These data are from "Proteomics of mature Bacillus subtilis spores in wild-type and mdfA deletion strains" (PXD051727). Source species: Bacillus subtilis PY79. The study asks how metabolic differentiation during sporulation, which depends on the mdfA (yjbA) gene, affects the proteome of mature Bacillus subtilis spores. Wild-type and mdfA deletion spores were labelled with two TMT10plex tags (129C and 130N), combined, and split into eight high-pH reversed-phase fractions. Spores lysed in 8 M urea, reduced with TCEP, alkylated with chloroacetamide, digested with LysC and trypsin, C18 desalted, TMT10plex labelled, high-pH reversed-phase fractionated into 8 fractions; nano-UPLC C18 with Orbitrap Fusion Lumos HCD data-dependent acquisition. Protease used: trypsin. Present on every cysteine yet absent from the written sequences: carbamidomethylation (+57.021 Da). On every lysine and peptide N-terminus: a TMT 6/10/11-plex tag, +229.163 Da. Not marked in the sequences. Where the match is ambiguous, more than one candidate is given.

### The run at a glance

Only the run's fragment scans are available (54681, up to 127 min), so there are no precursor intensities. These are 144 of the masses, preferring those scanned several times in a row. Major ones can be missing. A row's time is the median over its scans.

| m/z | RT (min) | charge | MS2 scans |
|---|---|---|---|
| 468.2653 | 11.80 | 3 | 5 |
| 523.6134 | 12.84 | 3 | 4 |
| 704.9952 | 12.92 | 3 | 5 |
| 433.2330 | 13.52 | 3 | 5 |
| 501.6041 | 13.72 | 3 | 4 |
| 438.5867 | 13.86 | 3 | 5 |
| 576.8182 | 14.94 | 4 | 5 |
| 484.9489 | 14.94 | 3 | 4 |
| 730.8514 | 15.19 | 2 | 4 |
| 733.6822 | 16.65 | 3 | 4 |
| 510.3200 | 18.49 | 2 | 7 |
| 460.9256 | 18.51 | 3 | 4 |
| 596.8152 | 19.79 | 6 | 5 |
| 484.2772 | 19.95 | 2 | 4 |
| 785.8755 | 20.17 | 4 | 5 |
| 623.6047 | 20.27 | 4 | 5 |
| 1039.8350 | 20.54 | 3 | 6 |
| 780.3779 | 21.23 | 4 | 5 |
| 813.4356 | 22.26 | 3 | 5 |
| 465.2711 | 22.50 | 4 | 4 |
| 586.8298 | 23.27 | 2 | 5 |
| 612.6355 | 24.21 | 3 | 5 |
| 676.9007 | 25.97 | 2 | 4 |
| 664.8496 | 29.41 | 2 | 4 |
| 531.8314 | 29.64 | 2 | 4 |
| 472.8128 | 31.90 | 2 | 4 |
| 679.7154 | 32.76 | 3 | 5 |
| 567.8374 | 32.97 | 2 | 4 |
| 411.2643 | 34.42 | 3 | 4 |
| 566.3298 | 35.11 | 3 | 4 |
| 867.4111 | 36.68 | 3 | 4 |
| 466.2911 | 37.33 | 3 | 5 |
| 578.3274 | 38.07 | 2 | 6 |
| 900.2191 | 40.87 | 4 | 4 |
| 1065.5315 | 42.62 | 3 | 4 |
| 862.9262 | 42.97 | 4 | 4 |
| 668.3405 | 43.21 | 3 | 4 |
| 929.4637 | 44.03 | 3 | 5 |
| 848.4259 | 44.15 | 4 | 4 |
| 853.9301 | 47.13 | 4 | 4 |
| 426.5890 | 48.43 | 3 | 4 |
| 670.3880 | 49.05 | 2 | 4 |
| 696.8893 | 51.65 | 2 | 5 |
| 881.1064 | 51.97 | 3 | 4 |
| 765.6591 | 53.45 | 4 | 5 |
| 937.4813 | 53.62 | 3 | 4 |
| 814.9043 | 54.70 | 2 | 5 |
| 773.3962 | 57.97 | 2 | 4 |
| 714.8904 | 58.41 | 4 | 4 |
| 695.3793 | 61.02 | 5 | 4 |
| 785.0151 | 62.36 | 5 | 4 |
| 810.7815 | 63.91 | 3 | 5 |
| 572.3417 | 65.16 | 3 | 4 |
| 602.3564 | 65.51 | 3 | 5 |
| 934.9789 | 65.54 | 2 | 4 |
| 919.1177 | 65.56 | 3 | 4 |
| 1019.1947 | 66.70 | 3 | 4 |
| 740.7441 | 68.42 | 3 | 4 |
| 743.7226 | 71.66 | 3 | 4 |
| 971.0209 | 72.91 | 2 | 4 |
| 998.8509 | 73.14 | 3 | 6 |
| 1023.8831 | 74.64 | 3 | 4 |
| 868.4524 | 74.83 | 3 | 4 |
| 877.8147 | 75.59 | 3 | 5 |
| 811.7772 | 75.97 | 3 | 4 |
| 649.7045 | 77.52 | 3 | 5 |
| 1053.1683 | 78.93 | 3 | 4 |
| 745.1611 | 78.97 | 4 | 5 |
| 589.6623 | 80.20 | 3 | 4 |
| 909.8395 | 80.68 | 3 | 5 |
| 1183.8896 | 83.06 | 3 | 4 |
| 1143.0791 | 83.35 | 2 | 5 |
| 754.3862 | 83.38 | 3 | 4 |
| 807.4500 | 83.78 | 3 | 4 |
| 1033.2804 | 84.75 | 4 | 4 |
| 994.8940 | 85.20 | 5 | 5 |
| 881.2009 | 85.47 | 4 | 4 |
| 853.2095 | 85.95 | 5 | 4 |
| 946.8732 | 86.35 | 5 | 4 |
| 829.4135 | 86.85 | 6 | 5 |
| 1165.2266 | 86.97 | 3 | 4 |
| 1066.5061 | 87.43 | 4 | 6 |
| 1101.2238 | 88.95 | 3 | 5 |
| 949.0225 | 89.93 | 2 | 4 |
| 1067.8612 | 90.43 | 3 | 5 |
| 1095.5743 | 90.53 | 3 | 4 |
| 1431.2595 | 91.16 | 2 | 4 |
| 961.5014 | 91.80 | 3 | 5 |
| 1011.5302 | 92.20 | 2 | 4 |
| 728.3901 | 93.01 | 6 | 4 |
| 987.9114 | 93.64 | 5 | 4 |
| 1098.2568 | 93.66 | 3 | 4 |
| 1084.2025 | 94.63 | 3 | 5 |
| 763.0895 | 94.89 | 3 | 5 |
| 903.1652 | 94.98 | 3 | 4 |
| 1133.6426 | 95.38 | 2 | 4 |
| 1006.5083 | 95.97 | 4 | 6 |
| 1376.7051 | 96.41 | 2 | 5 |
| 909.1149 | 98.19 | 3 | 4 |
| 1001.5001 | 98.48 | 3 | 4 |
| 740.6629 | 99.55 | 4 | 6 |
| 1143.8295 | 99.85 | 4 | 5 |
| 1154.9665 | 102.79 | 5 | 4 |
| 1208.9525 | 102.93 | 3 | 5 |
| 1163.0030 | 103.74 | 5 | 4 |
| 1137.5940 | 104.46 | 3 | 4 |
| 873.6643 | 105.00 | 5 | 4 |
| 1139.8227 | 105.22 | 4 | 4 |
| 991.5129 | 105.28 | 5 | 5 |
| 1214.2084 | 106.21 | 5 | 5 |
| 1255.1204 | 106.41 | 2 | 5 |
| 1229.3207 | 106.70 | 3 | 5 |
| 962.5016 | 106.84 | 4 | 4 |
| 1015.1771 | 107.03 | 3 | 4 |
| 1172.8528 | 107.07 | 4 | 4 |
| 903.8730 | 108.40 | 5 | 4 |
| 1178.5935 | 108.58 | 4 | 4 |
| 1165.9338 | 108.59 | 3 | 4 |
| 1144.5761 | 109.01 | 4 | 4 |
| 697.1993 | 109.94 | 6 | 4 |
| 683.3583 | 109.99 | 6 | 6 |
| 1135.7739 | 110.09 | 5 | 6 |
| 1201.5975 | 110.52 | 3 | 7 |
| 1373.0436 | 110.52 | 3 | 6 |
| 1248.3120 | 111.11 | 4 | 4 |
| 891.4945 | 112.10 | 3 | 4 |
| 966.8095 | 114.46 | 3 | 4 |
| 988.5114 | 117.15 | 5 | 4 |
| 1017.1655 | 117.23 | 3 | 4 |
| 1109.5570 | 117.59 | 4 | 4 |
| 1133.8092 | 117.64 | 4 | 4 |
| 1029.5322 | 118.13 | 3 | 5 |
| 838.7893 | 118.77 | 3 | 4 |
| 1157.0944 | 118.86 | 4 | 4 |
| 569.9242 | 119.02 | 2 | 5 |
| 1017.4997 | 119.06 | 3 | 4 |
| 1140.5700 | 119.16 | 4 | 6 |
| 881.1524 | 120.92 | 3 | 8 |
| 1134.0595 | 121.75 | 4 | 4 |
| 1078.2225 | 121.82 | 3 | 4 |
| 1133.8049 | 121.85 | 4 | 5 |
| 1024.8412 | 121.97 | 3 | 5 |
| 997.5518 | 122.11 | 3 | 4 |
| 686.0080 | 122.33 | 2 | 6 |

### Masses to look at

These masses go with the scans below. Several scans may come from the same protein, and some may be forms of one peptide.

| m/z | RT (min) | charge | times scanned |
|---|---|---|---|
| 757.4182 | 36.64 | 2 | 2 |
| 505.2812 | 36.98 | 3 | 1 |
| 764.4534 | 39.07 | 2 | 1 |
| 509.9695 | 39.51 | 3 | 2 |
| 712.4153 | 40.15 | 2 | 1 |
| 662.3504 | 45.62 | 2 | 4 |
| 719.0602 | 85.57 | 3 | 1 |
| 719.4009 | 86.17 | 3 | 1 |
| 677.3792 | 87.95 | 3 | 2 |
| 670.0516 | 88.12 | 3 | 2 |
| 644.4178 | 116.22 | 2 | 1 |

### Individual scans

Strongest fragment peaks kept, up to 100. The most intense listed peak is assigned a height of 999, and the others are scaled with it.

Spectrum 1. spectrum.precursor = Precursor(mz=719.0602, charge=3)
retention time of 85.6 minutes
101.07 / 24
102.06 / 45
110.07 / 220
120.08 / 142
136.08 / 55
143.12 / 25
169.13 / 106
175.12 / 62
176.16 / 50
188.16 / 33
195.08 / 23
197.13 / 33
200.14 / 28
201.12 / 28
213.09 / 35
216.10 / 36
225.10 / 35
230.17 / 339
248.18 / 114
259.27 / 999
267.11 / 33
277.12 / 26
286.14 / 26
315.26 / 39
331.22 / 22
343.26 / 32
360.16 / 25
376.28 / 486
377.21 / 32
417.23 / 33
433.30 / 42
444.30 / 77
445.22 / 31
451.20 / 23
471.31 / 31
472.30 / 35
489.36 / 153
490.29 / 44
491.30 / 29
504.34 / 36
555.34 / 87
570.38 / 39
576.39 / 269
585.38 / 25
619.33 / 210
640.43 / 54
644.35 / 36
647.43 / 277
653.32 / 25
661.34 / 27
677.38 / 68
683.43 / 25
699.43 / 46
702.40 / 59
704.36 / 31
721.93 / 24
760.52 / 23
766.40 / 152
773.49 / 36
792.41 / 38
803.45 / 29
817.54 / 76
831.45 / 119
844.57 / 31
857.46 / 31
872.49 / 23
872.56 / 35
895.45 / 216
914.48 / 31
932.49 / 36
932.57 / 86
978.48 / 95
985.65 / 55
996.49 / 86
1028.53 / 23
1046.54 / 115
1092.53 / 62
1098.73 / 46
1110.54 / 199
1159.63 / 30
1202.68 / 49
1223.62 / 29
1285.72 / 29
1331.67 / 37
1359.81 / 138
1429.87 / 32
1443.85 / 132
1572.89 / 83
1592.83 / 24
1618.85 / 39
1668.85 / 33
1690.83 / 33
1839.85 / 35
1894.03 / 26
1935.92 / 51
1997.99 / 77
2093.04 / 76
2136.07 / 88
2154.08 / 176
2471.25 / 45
Top hit: M(ox)LEFETNIDGLASIK, 99%
Protein: Cell division protein FtsZ (ftsZ, P17865)
Peak identities:
imm E: 102.06
imm F: 120.08
cleaved tag: 230.17
int IDG: 286.14
y1: 376.28
b1: 377.21
y2: 489.36
b2: 490.29
b3-CH4SO: 555.34
y3: 576.39
b3: 619.33
y4: 647.43
b4-CH4SO: 702.40
y5: 760.52
b4: 766.40
y6: 817.54
b5-CH4SO: 831.45
b5: 895.45
y7: 932.57
b6-H2O: 978.48
b6: 996.49
b7-CH4SO: 1046.54
b7-H2O: 1092.53
b7: 1110.54
b8-CH4SO: 1159.63
b8: 1223.62
b10-CH4SO: 1331.67

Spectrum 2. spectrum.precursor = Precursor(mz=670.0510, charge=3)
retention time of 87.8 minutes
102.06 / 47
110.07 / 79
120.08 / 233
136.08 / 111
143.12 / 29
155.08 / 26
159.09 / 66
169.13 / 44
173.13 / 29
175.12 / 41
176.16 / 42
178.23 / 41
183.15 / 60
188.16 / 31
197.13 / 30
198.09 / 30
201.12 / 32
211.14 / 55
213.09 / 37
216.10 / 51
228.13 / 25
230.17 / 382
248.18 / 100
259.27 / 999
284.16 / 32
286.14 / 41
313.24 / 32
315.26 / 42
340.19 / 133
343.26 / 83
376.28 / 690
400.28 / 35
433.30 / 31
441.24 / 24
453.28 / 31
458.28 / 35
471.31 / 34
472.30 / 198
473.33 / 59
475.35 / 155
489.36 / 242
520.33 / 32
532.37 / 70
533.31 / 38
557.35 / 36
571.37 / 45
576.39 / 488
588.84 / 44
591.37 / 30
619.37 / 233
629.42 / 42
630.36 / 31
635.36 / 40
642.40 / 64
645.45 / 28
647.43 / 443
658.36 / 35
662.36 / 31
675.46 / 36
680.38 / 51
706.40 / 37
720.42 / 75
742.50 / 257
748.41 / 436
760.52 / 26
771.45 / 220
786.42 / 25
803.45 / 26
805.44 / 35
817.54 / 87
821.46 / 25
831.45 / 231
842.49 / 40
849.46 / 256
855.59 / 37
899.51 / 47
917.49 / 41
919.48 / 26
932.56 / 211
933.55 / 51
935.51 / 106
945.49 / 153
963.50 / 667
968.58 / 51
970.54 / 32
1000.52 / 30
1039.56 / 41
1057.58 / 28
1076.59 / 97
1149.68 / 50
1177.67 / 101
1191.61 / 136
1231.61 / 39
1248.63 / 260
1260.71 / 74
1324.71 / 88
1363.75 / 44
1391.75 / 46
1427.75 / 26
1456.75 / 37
Relative to scan 1, this peptide measures about 147.03 Da lighter. Recurring here: that scan's y1, y2, y3, y4, y5, y6 and y7. Shifted by that mass: that scan's b2 to 343.26 (b1 here), b3 to 472.30 (b2 here), b4 to 619.37 (b3 here), b5 to 748.41 (b4 here), b6 to 849.46 (b5 here).
Top hit: LEFETNIDGLASIK, 99%
Protein: Cell division protein FtsZ (ftsZ, P17865)
Peak identities:
imm E: 102.06
imm F: 120.08
int SI-CO: 173.13
int TN-H2O: 198.09
int SI: 201.12
int TN: 216.10
int NI: 228.13
cleaved tag: 230.17
int IDG: 286.14
a1: 315.26
b1: 343.26
y1: 376.28
b2: 472.30
y2: 489.36
y3: 576.39
a3: 591.37
b3: 619.37
y4-H2O: 629.42
y4: 647.43
a4: 720.42
y5-H2O: 742.50
b4: 748.41
y5: 760.52
y6: 817.54
a5: 821.46
b5-H2O: 831.45
b5: 849.46
y7: 932.56
a6: 935.51
b6-H2O: 945.49
b6: 963.50
b7: 1076.59
b8: 1191.61
b9-NH3: 1231.61
b9: 1248.63

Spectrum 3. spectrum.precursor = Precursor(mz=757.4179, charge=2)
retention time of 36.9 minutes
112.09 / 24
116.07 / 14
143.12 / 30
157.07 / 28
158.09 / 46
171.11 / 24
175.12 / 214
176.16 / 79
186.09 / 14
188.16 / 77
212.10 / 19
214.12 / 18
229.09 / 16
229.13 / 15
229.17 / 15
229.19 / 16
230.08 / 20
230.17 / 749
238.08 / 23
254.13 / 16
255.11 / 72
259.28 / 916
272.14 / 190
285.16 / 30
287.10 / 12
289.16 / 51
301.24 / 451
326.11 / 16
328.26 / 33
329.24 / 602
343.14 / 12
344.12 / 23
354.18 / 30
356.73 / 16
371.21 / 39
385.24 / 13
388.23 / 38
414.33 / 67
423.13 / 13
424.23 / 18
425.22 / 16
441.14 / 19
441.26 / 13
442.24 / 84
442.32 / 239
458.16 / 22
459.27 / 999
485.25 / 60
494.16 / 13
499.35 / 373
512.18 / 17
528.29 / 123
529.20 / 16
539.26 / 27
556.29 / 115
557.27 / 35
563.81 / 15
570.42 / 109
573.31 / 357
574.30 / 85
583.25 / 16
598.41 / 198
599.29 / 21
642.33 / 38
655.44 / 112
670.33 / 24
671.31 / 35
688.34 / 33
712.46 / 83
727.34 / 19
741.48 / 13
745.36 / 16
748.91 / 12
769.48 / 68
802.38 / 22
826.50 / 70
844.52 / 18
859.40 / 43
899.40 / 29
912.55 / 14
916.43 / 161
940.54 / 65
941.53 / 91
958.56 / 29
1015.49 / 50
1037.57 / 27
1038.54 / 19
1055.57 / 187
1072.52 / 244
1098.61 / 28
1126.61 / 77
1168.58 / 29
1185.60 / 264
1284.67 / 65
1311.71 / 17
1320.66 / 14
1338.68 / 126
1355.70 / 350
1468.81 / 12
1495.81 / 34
Top hit: VIGVGGGGNN(deam)AVNR, 98%
Protein: Cell division protein FtsZ (ftsZ, P17865)
Peak identities:
imm R-NH3: 112.09
int IG-CO: 143.12
y1-NH3: 158.09
int IG: 171.11
y1: 175.12
int VN: 214.12
int GGN: 229.09
int NN(deam): 230.08
cleaved tag: 230.17
y2-NH3: 272.14
int AVN: 285.16
int GNN(deam): 287.10
y2: 289.16
a1: 301.24
b1: 329.24
int GGNN(deam): 344.12
y3-NH3: 371.21
y3: 388.23
a2: 414.33
y4-H2O: 441.26
y4-NH3: 442.24
b2: 442.32
y4: 459.27
b3: 499.35
y5-NH3: 557.27
a4: 570.42
y5: 574.30
b4: 598.41
b5: 655.44
y6-NH3: 671.31
y6: 688.34
b6: 712.46
a7: 741.48
y7: 745.36
precursor-NH3(2+): 748.91
b7: 769.48
y8: 802.38
b8: 826.50
y9: 859.40
y10-NH3: 899.40
a9: 912.55
y10: 916.43
b9: 940.54
y11: 1015.49
b10-NH3: 1038.54
b10: 1055.57
y12: 1072.52
a11: 1098.61
b11: 1126.61
y13-NH3: 1168.58
y13: 1185.60

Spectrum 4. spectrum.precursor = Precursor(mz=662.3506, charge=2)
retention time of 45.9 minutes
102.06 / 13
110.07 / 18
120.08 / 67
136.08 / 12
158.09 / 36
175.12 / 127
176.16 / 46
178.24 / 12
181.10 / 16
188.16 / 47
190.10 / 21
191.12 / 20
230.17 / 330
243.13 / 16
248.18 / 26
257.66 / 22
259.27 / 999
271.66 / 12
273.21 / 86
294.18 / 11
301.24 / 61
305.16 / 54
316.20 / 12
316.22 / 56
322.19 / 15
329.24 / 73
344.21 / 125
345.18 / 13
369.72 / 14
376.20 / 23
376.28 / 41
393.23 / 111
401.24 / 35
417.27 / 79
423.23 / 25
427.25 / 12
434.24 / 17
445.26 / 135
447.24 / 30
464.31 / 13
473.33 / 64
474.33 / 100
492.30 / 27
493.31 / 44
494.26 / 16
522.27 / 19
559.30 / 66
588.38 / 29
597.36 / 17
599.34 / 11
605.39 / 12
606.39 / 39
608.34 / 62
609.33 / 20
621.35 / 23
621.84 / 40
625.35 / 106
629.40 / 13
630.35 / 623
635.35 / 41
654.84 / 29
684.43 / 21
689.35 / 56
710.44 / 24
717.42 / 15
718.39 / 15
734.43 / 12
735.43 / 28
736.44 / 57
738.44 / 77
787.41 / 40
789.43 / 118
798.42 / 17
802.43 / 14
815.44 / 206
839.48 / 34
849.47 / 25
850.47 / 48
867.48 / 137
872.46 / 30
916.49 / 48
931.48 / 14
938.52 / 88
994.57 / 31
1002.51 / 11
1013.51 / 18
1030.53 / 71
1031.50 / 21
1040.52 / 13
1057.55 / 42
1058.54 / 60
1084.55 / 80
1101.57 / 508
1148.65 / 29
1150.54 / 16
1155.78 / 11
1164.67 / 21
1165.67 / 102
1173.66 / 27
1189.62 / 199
Top hit: NTPM(ox)LEAFR, 90%
Protein: Cell division protein FtsZ (ftsZ, P17865)
Peak identities:
imm E: 102.06
imm F: 120.08
y1-NH3: 158.09
y1: 175.12
cleaved tag: 230.17
y2-NH3: 305.16
a1: 316.22
y2: 322.19
b1: 344.21
y3-NH3: 376.20
y3: 393.23
a2: 417.27
b2-H2O: 427.25
b2: 445.26
y4: 522.27
b4-CH4SO: 625.35
precursor-CH4SO(2+): 630.35
y5: 635.35
b4: 689.35
y6-CH4SO: 718.39
b5-CH4SO: 738.44
b5: 802.43
y7-CH4SO: 815.44
b6-CH4SO: 867.48
y8-CH4SO: 916.49
b6: 931.48
b7-CH4SO: 938.52
b7: 1002.51

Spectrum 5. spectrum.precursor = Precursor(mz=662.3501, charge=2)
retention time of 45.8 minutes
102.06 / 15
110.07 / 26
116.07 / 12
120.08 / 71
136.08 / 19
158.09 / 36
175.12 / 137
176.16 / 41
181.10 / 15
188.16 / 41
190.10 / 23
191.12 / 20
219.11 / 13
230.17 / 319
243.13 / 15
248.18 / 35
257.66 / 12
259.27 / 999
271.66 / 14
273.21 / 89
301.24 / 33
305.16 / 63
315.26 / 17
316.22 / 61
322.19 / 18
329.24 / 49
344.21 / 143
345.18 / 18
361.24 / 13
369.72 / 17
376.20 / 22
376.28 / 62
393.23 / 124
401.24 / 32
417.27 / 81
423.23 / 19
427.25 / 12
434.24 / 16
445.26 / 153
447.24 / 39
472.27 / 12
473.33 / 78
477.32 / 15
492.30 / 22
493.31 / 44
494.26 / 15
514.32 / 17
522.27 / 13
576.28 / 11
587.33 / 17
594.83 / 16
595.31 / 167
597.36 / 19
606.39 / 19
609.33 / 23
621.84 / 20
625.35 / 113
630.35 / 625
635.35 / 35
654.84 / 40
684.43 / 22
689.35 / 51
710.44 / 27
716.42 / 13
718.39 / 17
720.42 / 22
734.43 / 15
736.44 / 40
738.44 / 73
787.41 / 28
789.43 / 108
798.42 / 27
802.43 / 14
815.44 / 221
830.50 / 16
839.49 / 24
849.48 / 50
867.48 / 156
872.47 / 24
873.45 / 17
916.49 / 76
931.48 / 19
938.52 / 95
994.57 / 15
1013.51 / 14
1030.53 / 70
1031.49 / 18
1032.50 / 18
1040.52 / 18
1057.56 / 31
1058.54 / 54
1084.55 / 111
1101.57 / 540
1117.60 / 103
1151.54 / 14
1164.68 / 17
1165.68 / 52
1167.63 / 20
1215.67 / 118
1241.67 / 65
The same precursor as scan 4 and at about the same time. Recurring here: that scan's b4, b5, b6, y1, y2, y3, y4 and y5.
Top hit: NTPM(ox)LEAFR, 99%
Protein: Cell division protein FtsZ (ftsZ, P17865)
Peak identities:
imm E: 102.06
imm F: 120.08
y1-NH3: 158.09
y1: 175.12
cleaved tag: 230.17
y2-NH3: 305.16
a1: 316.22
y2: 322.19
b1: 344.21
y3-NH3: 376.20
y3: 393.23
a2: 417.27
b2-H2O: 427.25
b2: 445.26
a3: 514.32
y4: 522.27
b4-CH4SO: 625.35
precursor-CH4SO(2+): 630.35
y5: 635.35
b4: 689.35
y6-CH4SO: 718.39
b5-CH4SO: 738.44
b5: 802.43
y7-CH4SO: 815.44
b6-CH4SO: 867.48
y8-CH4SO: 916.49
b6: 931.48
b7-CH4SO: 938.52

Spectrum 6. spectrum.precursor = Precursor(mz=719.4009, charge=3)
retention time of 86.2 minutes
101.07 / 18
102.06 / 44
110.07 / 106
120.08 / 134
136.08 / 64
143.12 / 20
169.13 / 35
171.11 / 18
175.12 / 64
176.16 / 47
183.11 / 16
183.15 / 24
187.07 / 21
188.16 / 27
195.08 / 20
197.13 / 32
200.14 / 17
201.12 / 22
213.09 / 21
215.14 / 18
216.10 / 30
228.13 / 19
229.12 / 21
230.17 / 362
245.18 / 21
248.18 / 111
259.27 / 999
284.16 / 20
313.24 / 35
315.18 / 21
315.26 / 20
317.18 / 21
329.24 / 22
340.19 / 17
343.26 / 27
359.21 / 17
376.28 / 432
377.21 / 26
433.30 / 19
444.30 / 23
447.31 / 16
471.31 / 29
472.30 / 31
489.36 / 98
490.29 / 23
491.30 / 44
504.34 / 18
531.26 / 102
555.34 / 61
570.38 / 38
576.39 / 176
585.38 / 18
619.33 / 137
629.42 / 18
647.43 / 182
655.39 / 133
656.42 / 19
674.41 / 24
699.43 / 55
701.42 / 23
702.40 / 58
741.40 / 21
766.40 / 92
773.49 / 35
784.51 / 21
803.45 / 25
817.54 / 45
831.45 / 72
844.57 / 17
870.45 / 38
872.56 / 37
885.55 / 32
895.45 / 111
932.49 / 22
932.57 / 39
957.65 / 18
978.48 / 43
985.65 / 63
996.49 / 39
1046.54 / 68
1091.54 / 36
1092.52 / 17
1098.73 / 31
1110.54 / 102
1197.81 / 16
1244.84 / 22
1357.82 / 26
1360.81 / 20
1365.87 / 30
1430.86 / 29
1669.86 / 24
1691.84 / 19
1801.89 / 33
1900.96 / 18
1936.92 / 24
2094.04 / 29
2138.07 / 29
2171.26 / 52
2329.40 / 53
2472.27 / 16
Top hit: M(ox)LEFETNIDGLASIK with an M+1 precursor, 99%
Protein: Cell division protein FtsZ (ftsZ, P17865)
Peak identities:
imm E: 102.06
imm F: 120.08
cleaved tag: 230.17
y2(2+): 245.18
y1: 376.28
b1: 377.21
y2: 489.36
b2: 490.29
b3-CH4SO: 555.34
y3: 576.39
b3: 619.33
y4-H2O: 629.42
y4: 647.43
b4-CH4SO: 702.40
b4: 766.40
y6: 817.54
b5-CH4SO: 831.45
b5: 895.45
y7: 932.57
b6-H2O: 978.48
b6: 996.49
b7-CH4SO: 1046.54
b7-H2O: 1092.52
b7: 1110.54

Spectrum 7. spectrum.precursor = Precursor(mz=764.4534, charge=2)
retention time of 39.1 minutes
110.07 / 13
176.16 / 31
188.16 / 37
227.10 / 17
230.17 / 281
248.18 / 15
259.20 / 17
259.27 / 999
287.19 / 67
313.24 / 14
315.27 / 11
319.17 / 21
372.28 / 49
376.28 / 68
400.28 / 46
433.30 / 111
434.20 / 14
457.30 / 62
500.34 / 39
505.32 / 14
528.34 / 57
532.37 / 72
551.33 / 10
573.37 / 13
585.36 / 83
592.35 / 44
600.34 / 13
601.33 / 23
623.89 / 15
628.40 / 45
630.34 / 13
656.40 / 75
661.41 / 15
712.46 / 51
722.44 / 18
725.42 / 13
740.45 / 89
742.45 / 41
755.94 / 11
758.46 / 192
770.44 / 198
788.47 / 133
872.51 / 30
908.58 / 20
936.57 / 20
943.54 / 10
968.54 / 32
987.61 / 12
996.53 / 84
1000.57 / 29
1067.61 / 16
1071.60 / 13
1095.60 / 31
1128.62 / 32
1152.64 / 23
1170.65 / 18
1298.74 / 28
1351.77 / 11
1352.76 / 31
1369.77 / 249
Top hit: GLGAGANPEVGK, 90%
Protein: Cell division protein FtsZ (ftsZ, P17865)
Peak identities:
cleaved tag: 230.17
a1: 259.20
b1: 287.19
a2: 372.28
y1: 376.28
b2: 400.28
y2: 433.30
b3: 457.30
a4: 500.34
b4: 528.34
y3: 532.37
b5: 585.36
a6: 628.40
b6: 656.40
y4: 661.41
y5-H2O: 740.45
a7: 742.45
precursor-NH3(2+): 755.94
y5: 758.46
b7: 770.44
y6: 872.51
y7: 943.54
a9: 968.54
b9: 996.53
y8: 1000.57
a10: 1067.61
y9: 1071.60
b10: 1095.60
y10: 1128.62

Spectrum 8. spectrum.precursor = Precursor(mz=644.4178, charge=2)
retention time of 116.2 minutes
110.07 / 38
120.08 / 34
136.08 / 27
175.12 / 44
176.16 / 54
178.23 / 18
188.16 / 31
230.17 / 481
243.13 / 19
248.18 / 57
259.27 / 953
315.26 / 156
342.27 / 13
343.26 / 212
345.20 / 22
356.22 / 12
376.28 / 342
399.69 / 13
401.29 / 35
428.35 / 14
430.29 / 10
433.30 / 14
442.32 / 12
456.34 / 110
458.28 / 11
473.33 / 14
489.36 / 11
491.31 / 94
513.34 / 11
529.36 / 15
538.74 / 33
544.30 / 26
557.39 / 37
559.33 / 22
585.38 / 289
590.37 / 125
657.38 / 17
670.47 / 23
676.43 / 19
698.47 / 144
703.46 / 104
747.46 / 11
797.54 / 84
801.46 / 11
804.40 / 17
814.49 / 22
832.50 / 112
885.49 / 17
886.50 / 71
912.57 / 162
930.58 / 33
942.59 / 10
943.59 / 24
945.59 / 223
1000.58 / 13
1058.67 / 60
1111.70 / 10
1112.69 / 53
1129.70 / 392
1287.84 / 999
Top hit: ILEIVDK, 99%
Protein: Cell division protein FtsZ (ftsZ, P17865)
Peak identities:
cleaved tag: 230.17
a1: 315.26
b1: 343.26
int LEI: 356.22
y1: 376.28
a2: 428.35
b2: 456.34
y2: 491.31
a3: 557.39
b3: 585.38
y3: 590.37
a4: 670.47
b4: 698.47
y4: 703.46
b5: 797.54
y5-H2O: 814.49
y5: 832.50
b6: 912.57
y6: 945.59
precursor: 1287.84

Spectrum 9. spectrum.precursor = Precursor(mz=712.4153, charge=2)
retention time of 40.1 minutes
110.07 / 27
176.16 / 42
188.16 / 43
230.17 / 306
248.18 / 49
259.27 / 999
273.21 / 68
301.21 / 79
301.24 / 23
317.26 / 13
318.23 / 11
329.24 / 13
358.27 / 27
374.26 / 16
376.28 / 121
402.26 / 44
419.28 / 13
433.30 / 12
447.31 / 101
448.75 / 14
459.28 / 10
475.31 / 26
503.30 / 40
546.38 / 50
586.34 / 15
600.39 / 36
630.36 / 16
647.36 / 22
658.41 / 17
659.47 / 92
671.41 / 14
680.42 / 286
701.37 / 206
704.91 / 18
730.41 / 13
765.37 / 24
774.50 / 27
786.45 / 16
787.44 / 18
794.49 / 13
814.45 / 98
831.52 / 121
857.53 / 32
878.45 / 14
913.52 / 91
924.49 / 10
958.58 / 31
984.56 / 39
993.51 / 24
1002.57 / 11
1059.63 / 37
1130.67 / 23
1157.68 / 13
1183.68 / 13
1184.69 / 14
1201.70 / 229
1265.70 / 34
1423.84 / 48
Top hit: ATTM(ox)DLVAK, 99%
Protein: Uncharacterized HTH-type transcriptional regulator YhgD (yhgD, P32398)
Peak identities:
cleaved tag: 230.17
a1: 273.21
b1: 301.21
y1-H2O: 358.27
a2: 374.26
y1: 376.28
b2: 402.26
y2: 447.31
a3: 475.31
b3: 503.30
y3: 546.38
b4-CH4SO: 586.34
y4: 659.47
precursor-CH4SO(2+): 680.42
b5-CH4SO: 701.37
b5: 765.37
y5: 774.50
b6-CH4SO: 814.45
y6-CH4SO: 857.53
b6: 878.45
b7-CH4SO: 913.52
y7-CH4SO: 958.58
b8-CH4SO: 984.56
y8-CH4SO: 1059.63
precursor: 1423.84

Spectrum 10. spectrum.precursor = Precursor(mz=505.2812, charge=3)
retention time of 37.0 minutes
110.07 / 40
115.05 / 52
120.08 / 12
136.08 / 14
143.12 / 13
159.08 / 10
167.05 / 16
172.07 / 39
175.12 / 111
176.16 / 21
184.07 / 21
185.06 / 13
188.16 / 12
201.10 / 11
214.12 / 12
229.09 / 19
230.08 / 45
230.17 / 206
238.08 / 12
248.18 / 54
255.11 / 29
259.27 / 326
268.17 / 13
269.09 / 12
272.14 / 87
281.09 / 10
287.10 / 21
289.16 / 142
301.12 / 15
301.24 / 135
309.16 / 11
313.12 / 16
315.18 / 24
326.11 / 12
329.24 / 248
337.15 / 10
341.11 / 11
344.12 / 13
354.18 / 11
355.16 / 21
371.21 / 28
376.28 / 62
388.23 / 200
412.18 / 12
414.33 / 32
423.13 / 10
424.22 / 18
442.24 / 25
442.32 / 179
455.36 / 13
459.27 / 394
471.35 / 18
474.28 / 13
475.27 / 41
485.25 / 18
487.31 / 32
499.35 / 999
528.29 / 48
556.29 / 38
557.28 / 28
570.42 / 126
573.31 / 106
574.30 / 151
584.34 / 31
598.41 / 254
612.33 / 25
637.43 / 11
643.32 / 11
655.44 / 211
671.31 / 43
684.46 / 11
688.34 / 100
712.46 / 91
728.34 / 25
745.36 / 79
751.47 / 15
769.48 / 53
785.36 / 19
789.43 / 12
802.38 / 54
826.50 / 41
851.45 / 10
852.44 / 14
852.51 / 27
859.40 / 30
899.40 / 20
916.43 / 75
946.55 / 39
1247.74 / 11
The same neutral mass as scan 3, in a different charge state and at about the same time. Shared peaks include that scan's y3, y4, y5, y6, y7, y8, y9 and y10.
Top hit: VIGVGGGGNN(deam)AVNR, 90% / VIGVGGGGN(deam)NAVNR, 5%
Protein: Cell division protein FtsZ (ftsZ, P17865)
Peak identities, taking the likeliest candidate:
int GG: 115.05
int GN: 172.07
y1: 175.12
int VN: 214.12
int GGN: 229.09
int NN(deam): 230.08
cleaved tag: 230.17
y2-NH3: 272.14
int GNN(deam): 287.10
y2: 289.16
int NN(deam)A: 301.12
a1: 301.24
b1: 329.24
int GGNN(deam): 344.12
y3-NH3: 371.21
y3: 388.23
a2: 414.33
y4-NH3: 442.24
b2: 442.32
y4: 459.27
a3: 471.35
b3: 499.35
a4: 570.42
y5: 574.30
b4: 598.41
b5-H2O: 637.43
b5: 655.44
y6-NH3: 671.31
a6: 684.46
y6: 688.34
b6: 712.46
y7-NH3: 728.34
y7: 745.36
b7-H2O: 751.47
b7: 769.48
y8-NH3: 785.36
y8: 802.38
b8: 826.50
y9: 859.40
y10-NH3: 899.40
y10: 916.43

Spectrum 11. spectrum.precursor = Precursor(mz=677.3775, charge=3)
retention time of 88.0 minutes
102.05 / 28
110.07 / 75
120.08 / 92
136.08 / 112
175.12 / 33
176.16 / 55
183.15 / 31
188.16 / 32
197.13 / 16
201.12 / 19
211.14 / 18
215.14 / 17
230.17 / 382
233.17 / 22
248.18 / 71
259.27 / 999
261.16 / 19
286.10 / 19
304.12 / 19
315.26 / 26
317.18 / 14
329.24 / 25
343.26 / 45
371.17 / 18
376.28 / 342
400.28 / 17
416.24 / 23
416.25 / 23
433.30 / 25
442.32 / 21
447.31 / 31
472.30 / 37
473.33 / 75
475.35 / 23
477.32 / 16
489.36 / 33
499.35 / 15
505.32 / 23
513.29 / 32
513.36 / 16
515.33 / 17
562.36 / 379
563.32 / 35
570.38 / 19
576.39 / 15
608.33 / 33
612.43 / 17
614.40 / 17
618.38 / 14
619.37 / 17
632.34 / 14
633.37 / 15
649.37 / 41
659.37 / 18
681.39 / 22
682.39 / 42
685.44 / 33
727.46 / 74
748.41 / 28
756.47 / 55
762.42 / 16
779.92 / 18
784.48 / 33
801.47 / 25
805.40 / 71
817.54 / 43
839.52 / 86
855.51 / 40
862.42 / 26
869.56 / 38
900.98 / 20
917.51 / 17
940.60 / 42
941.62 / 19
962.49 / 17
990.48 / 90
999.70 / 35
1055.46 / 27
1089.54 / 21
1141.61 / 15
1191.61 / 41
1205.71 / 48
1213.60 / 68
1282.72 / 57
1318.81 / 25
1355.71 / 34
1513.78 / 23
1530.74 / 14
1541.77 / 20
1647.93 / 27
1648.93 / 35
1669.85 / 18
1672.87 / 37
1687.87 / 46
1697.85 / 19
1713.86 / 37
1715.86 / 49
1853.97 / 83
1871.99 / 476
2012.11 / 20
Relative to scan 2, the neutral mass is about 21.98 Da heavier. Shared peaks include scan 2's b1, b2, b3, b4, y1, y2, y3 and y6. Moved by the same mass: that scan's b8 to 1213.60.
Top hit: LEFETNIDGLASIK with a sodium ion in place of a proton (+21.982 Da) (unlocalised), 85% / GEPYEGQVAIAAVILNR with an M+1 precursor, 5%
Protein: Cell division protein FtsZ (ftsZ, P17865)
Peak identities, taking the likeliest candidate:
imm E: 102.05
imm F: 120.08
cleaved tag: 230.17
a1: 315.26
b1: 343.26
y1: 376.28
b2: 472.30
y2: 489.36
y3: 576.39
b3: 619.37
b4: 748.41
y12(2+): 779.92
y6: 817.54
b8: 1213.60
y10: 1282.72
a12: 1513.78
b12: 1541.77
y13-H2O: 1669.85
y13: 1687.87

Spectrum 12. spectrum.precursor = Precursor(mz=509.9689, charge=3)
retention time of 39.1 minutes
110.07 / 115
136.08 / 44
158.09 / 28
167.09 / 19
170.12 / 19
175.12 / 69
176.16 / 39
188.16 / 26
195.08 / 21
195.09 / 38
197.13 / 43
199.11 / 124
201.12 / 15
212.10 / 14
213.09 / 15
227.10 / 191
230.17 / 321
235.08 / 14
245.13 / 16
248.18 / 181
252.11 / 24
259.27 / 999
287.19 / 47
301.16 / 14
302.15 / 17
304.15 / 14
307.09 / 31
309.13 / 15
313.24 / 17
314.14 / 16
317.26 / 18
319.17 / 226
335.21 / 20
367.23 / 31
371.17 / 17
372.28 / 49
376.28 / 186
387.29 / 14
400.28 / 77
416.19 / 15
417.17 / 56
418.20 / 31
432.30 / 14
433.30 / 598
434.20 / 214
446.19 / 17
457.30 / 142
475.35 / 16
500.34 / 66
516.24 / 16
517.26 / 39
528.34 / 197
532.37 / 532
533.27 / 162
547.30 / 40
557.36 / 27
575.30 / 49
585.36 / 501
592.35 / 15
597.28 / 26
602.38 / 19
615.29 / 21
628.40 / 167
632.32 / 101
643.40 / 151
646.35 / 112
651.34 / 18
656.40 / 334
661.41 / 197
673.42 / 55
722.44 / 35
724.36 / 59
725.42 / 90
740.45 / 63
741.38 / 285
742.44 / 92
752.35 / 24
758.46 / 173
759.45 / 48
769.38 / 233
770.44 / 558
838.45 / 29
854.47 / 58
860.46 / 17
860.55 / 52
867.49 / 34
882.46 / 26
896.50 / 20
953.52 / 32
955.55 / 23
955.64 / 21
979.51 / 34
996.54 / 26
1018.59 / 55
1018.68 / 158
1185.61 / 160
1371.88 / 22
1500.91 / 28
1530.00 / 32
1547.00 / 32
Same neutral mass as scan 7, at another charge and at about the same time. Recurring here: that scan's b6, b7, b9, y1, y2, y3, y4 and y5.
Top hit: GLGAGANPEVGK, 99%
Protein: Cell division protein FtsZ (ftsZ, P17865)
Peak identities:
int PE-CO: 199.11
int NP: 212.10
int PE: 227.10
cleaved tag: 230.17
b1: 287.19
a2: 372.28
y1: 376.28
b2: 400.28
y2: 433.30
b3: 457.30
a4: 500.34
b4: 528.34
y3: 532.37
a5: 557.36
b5: 585.36
a6: 628.40
y4-H2O: 643.40
b6: 656.40
y4: 661.41
y5-H2O: 740.45
a7: 742.44
y5: 758.46
b7: 770.44
b8: 867.49
b9-NH3: 979.51
b9: 996.54

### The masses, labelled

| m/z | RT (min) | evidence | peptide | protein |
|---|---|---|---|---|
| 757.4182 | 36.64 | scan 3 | VIGVGGGGNN(deam)AVNR | ftsZ |
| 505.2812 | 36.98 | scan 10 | VIGVGGGGNN(deam)AVNR (site uncertain) | ftsZ |
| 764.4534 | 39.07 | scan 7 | GLGAGANPEVGK | ftsZ |
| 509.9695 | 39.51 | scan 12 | GLGAGANPEVGK | ftsZ |
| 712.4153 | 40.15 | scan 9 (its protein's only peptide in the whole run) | ATTM(ox)DLVAK | yhgD (rests on one peptide) |
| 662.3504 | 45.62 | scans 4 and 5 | NTPM(ox)LEAFR | ftsZ |
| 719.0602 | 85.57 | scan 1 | M(ox)LEFETNIDGLASIK | ftsZ |
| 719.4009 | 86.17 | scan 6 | M(ox)LEFETNIDGLASIK with an M+1 precursor | ftsZ |
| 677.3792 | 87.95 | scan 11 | LEFETNIDGLASIK + a sodium ion in place of a proton (+21.982 Da) (site open) | ftsZ |
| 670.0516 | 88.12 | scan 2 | LEFETNIDGLASIK | ftsZ |
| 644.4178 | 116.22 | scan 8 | ILEIVDK | ftsZ |

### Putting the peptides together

- Scans 1, 2, 3, 4, 5, 6, 7, 8, 10, 11 and 12: 6 peptides of Cell division protein FtsZ (ftsZ, P17865). These scans cover residues 1-29, 68-79 and 169-184 of its 382 residues.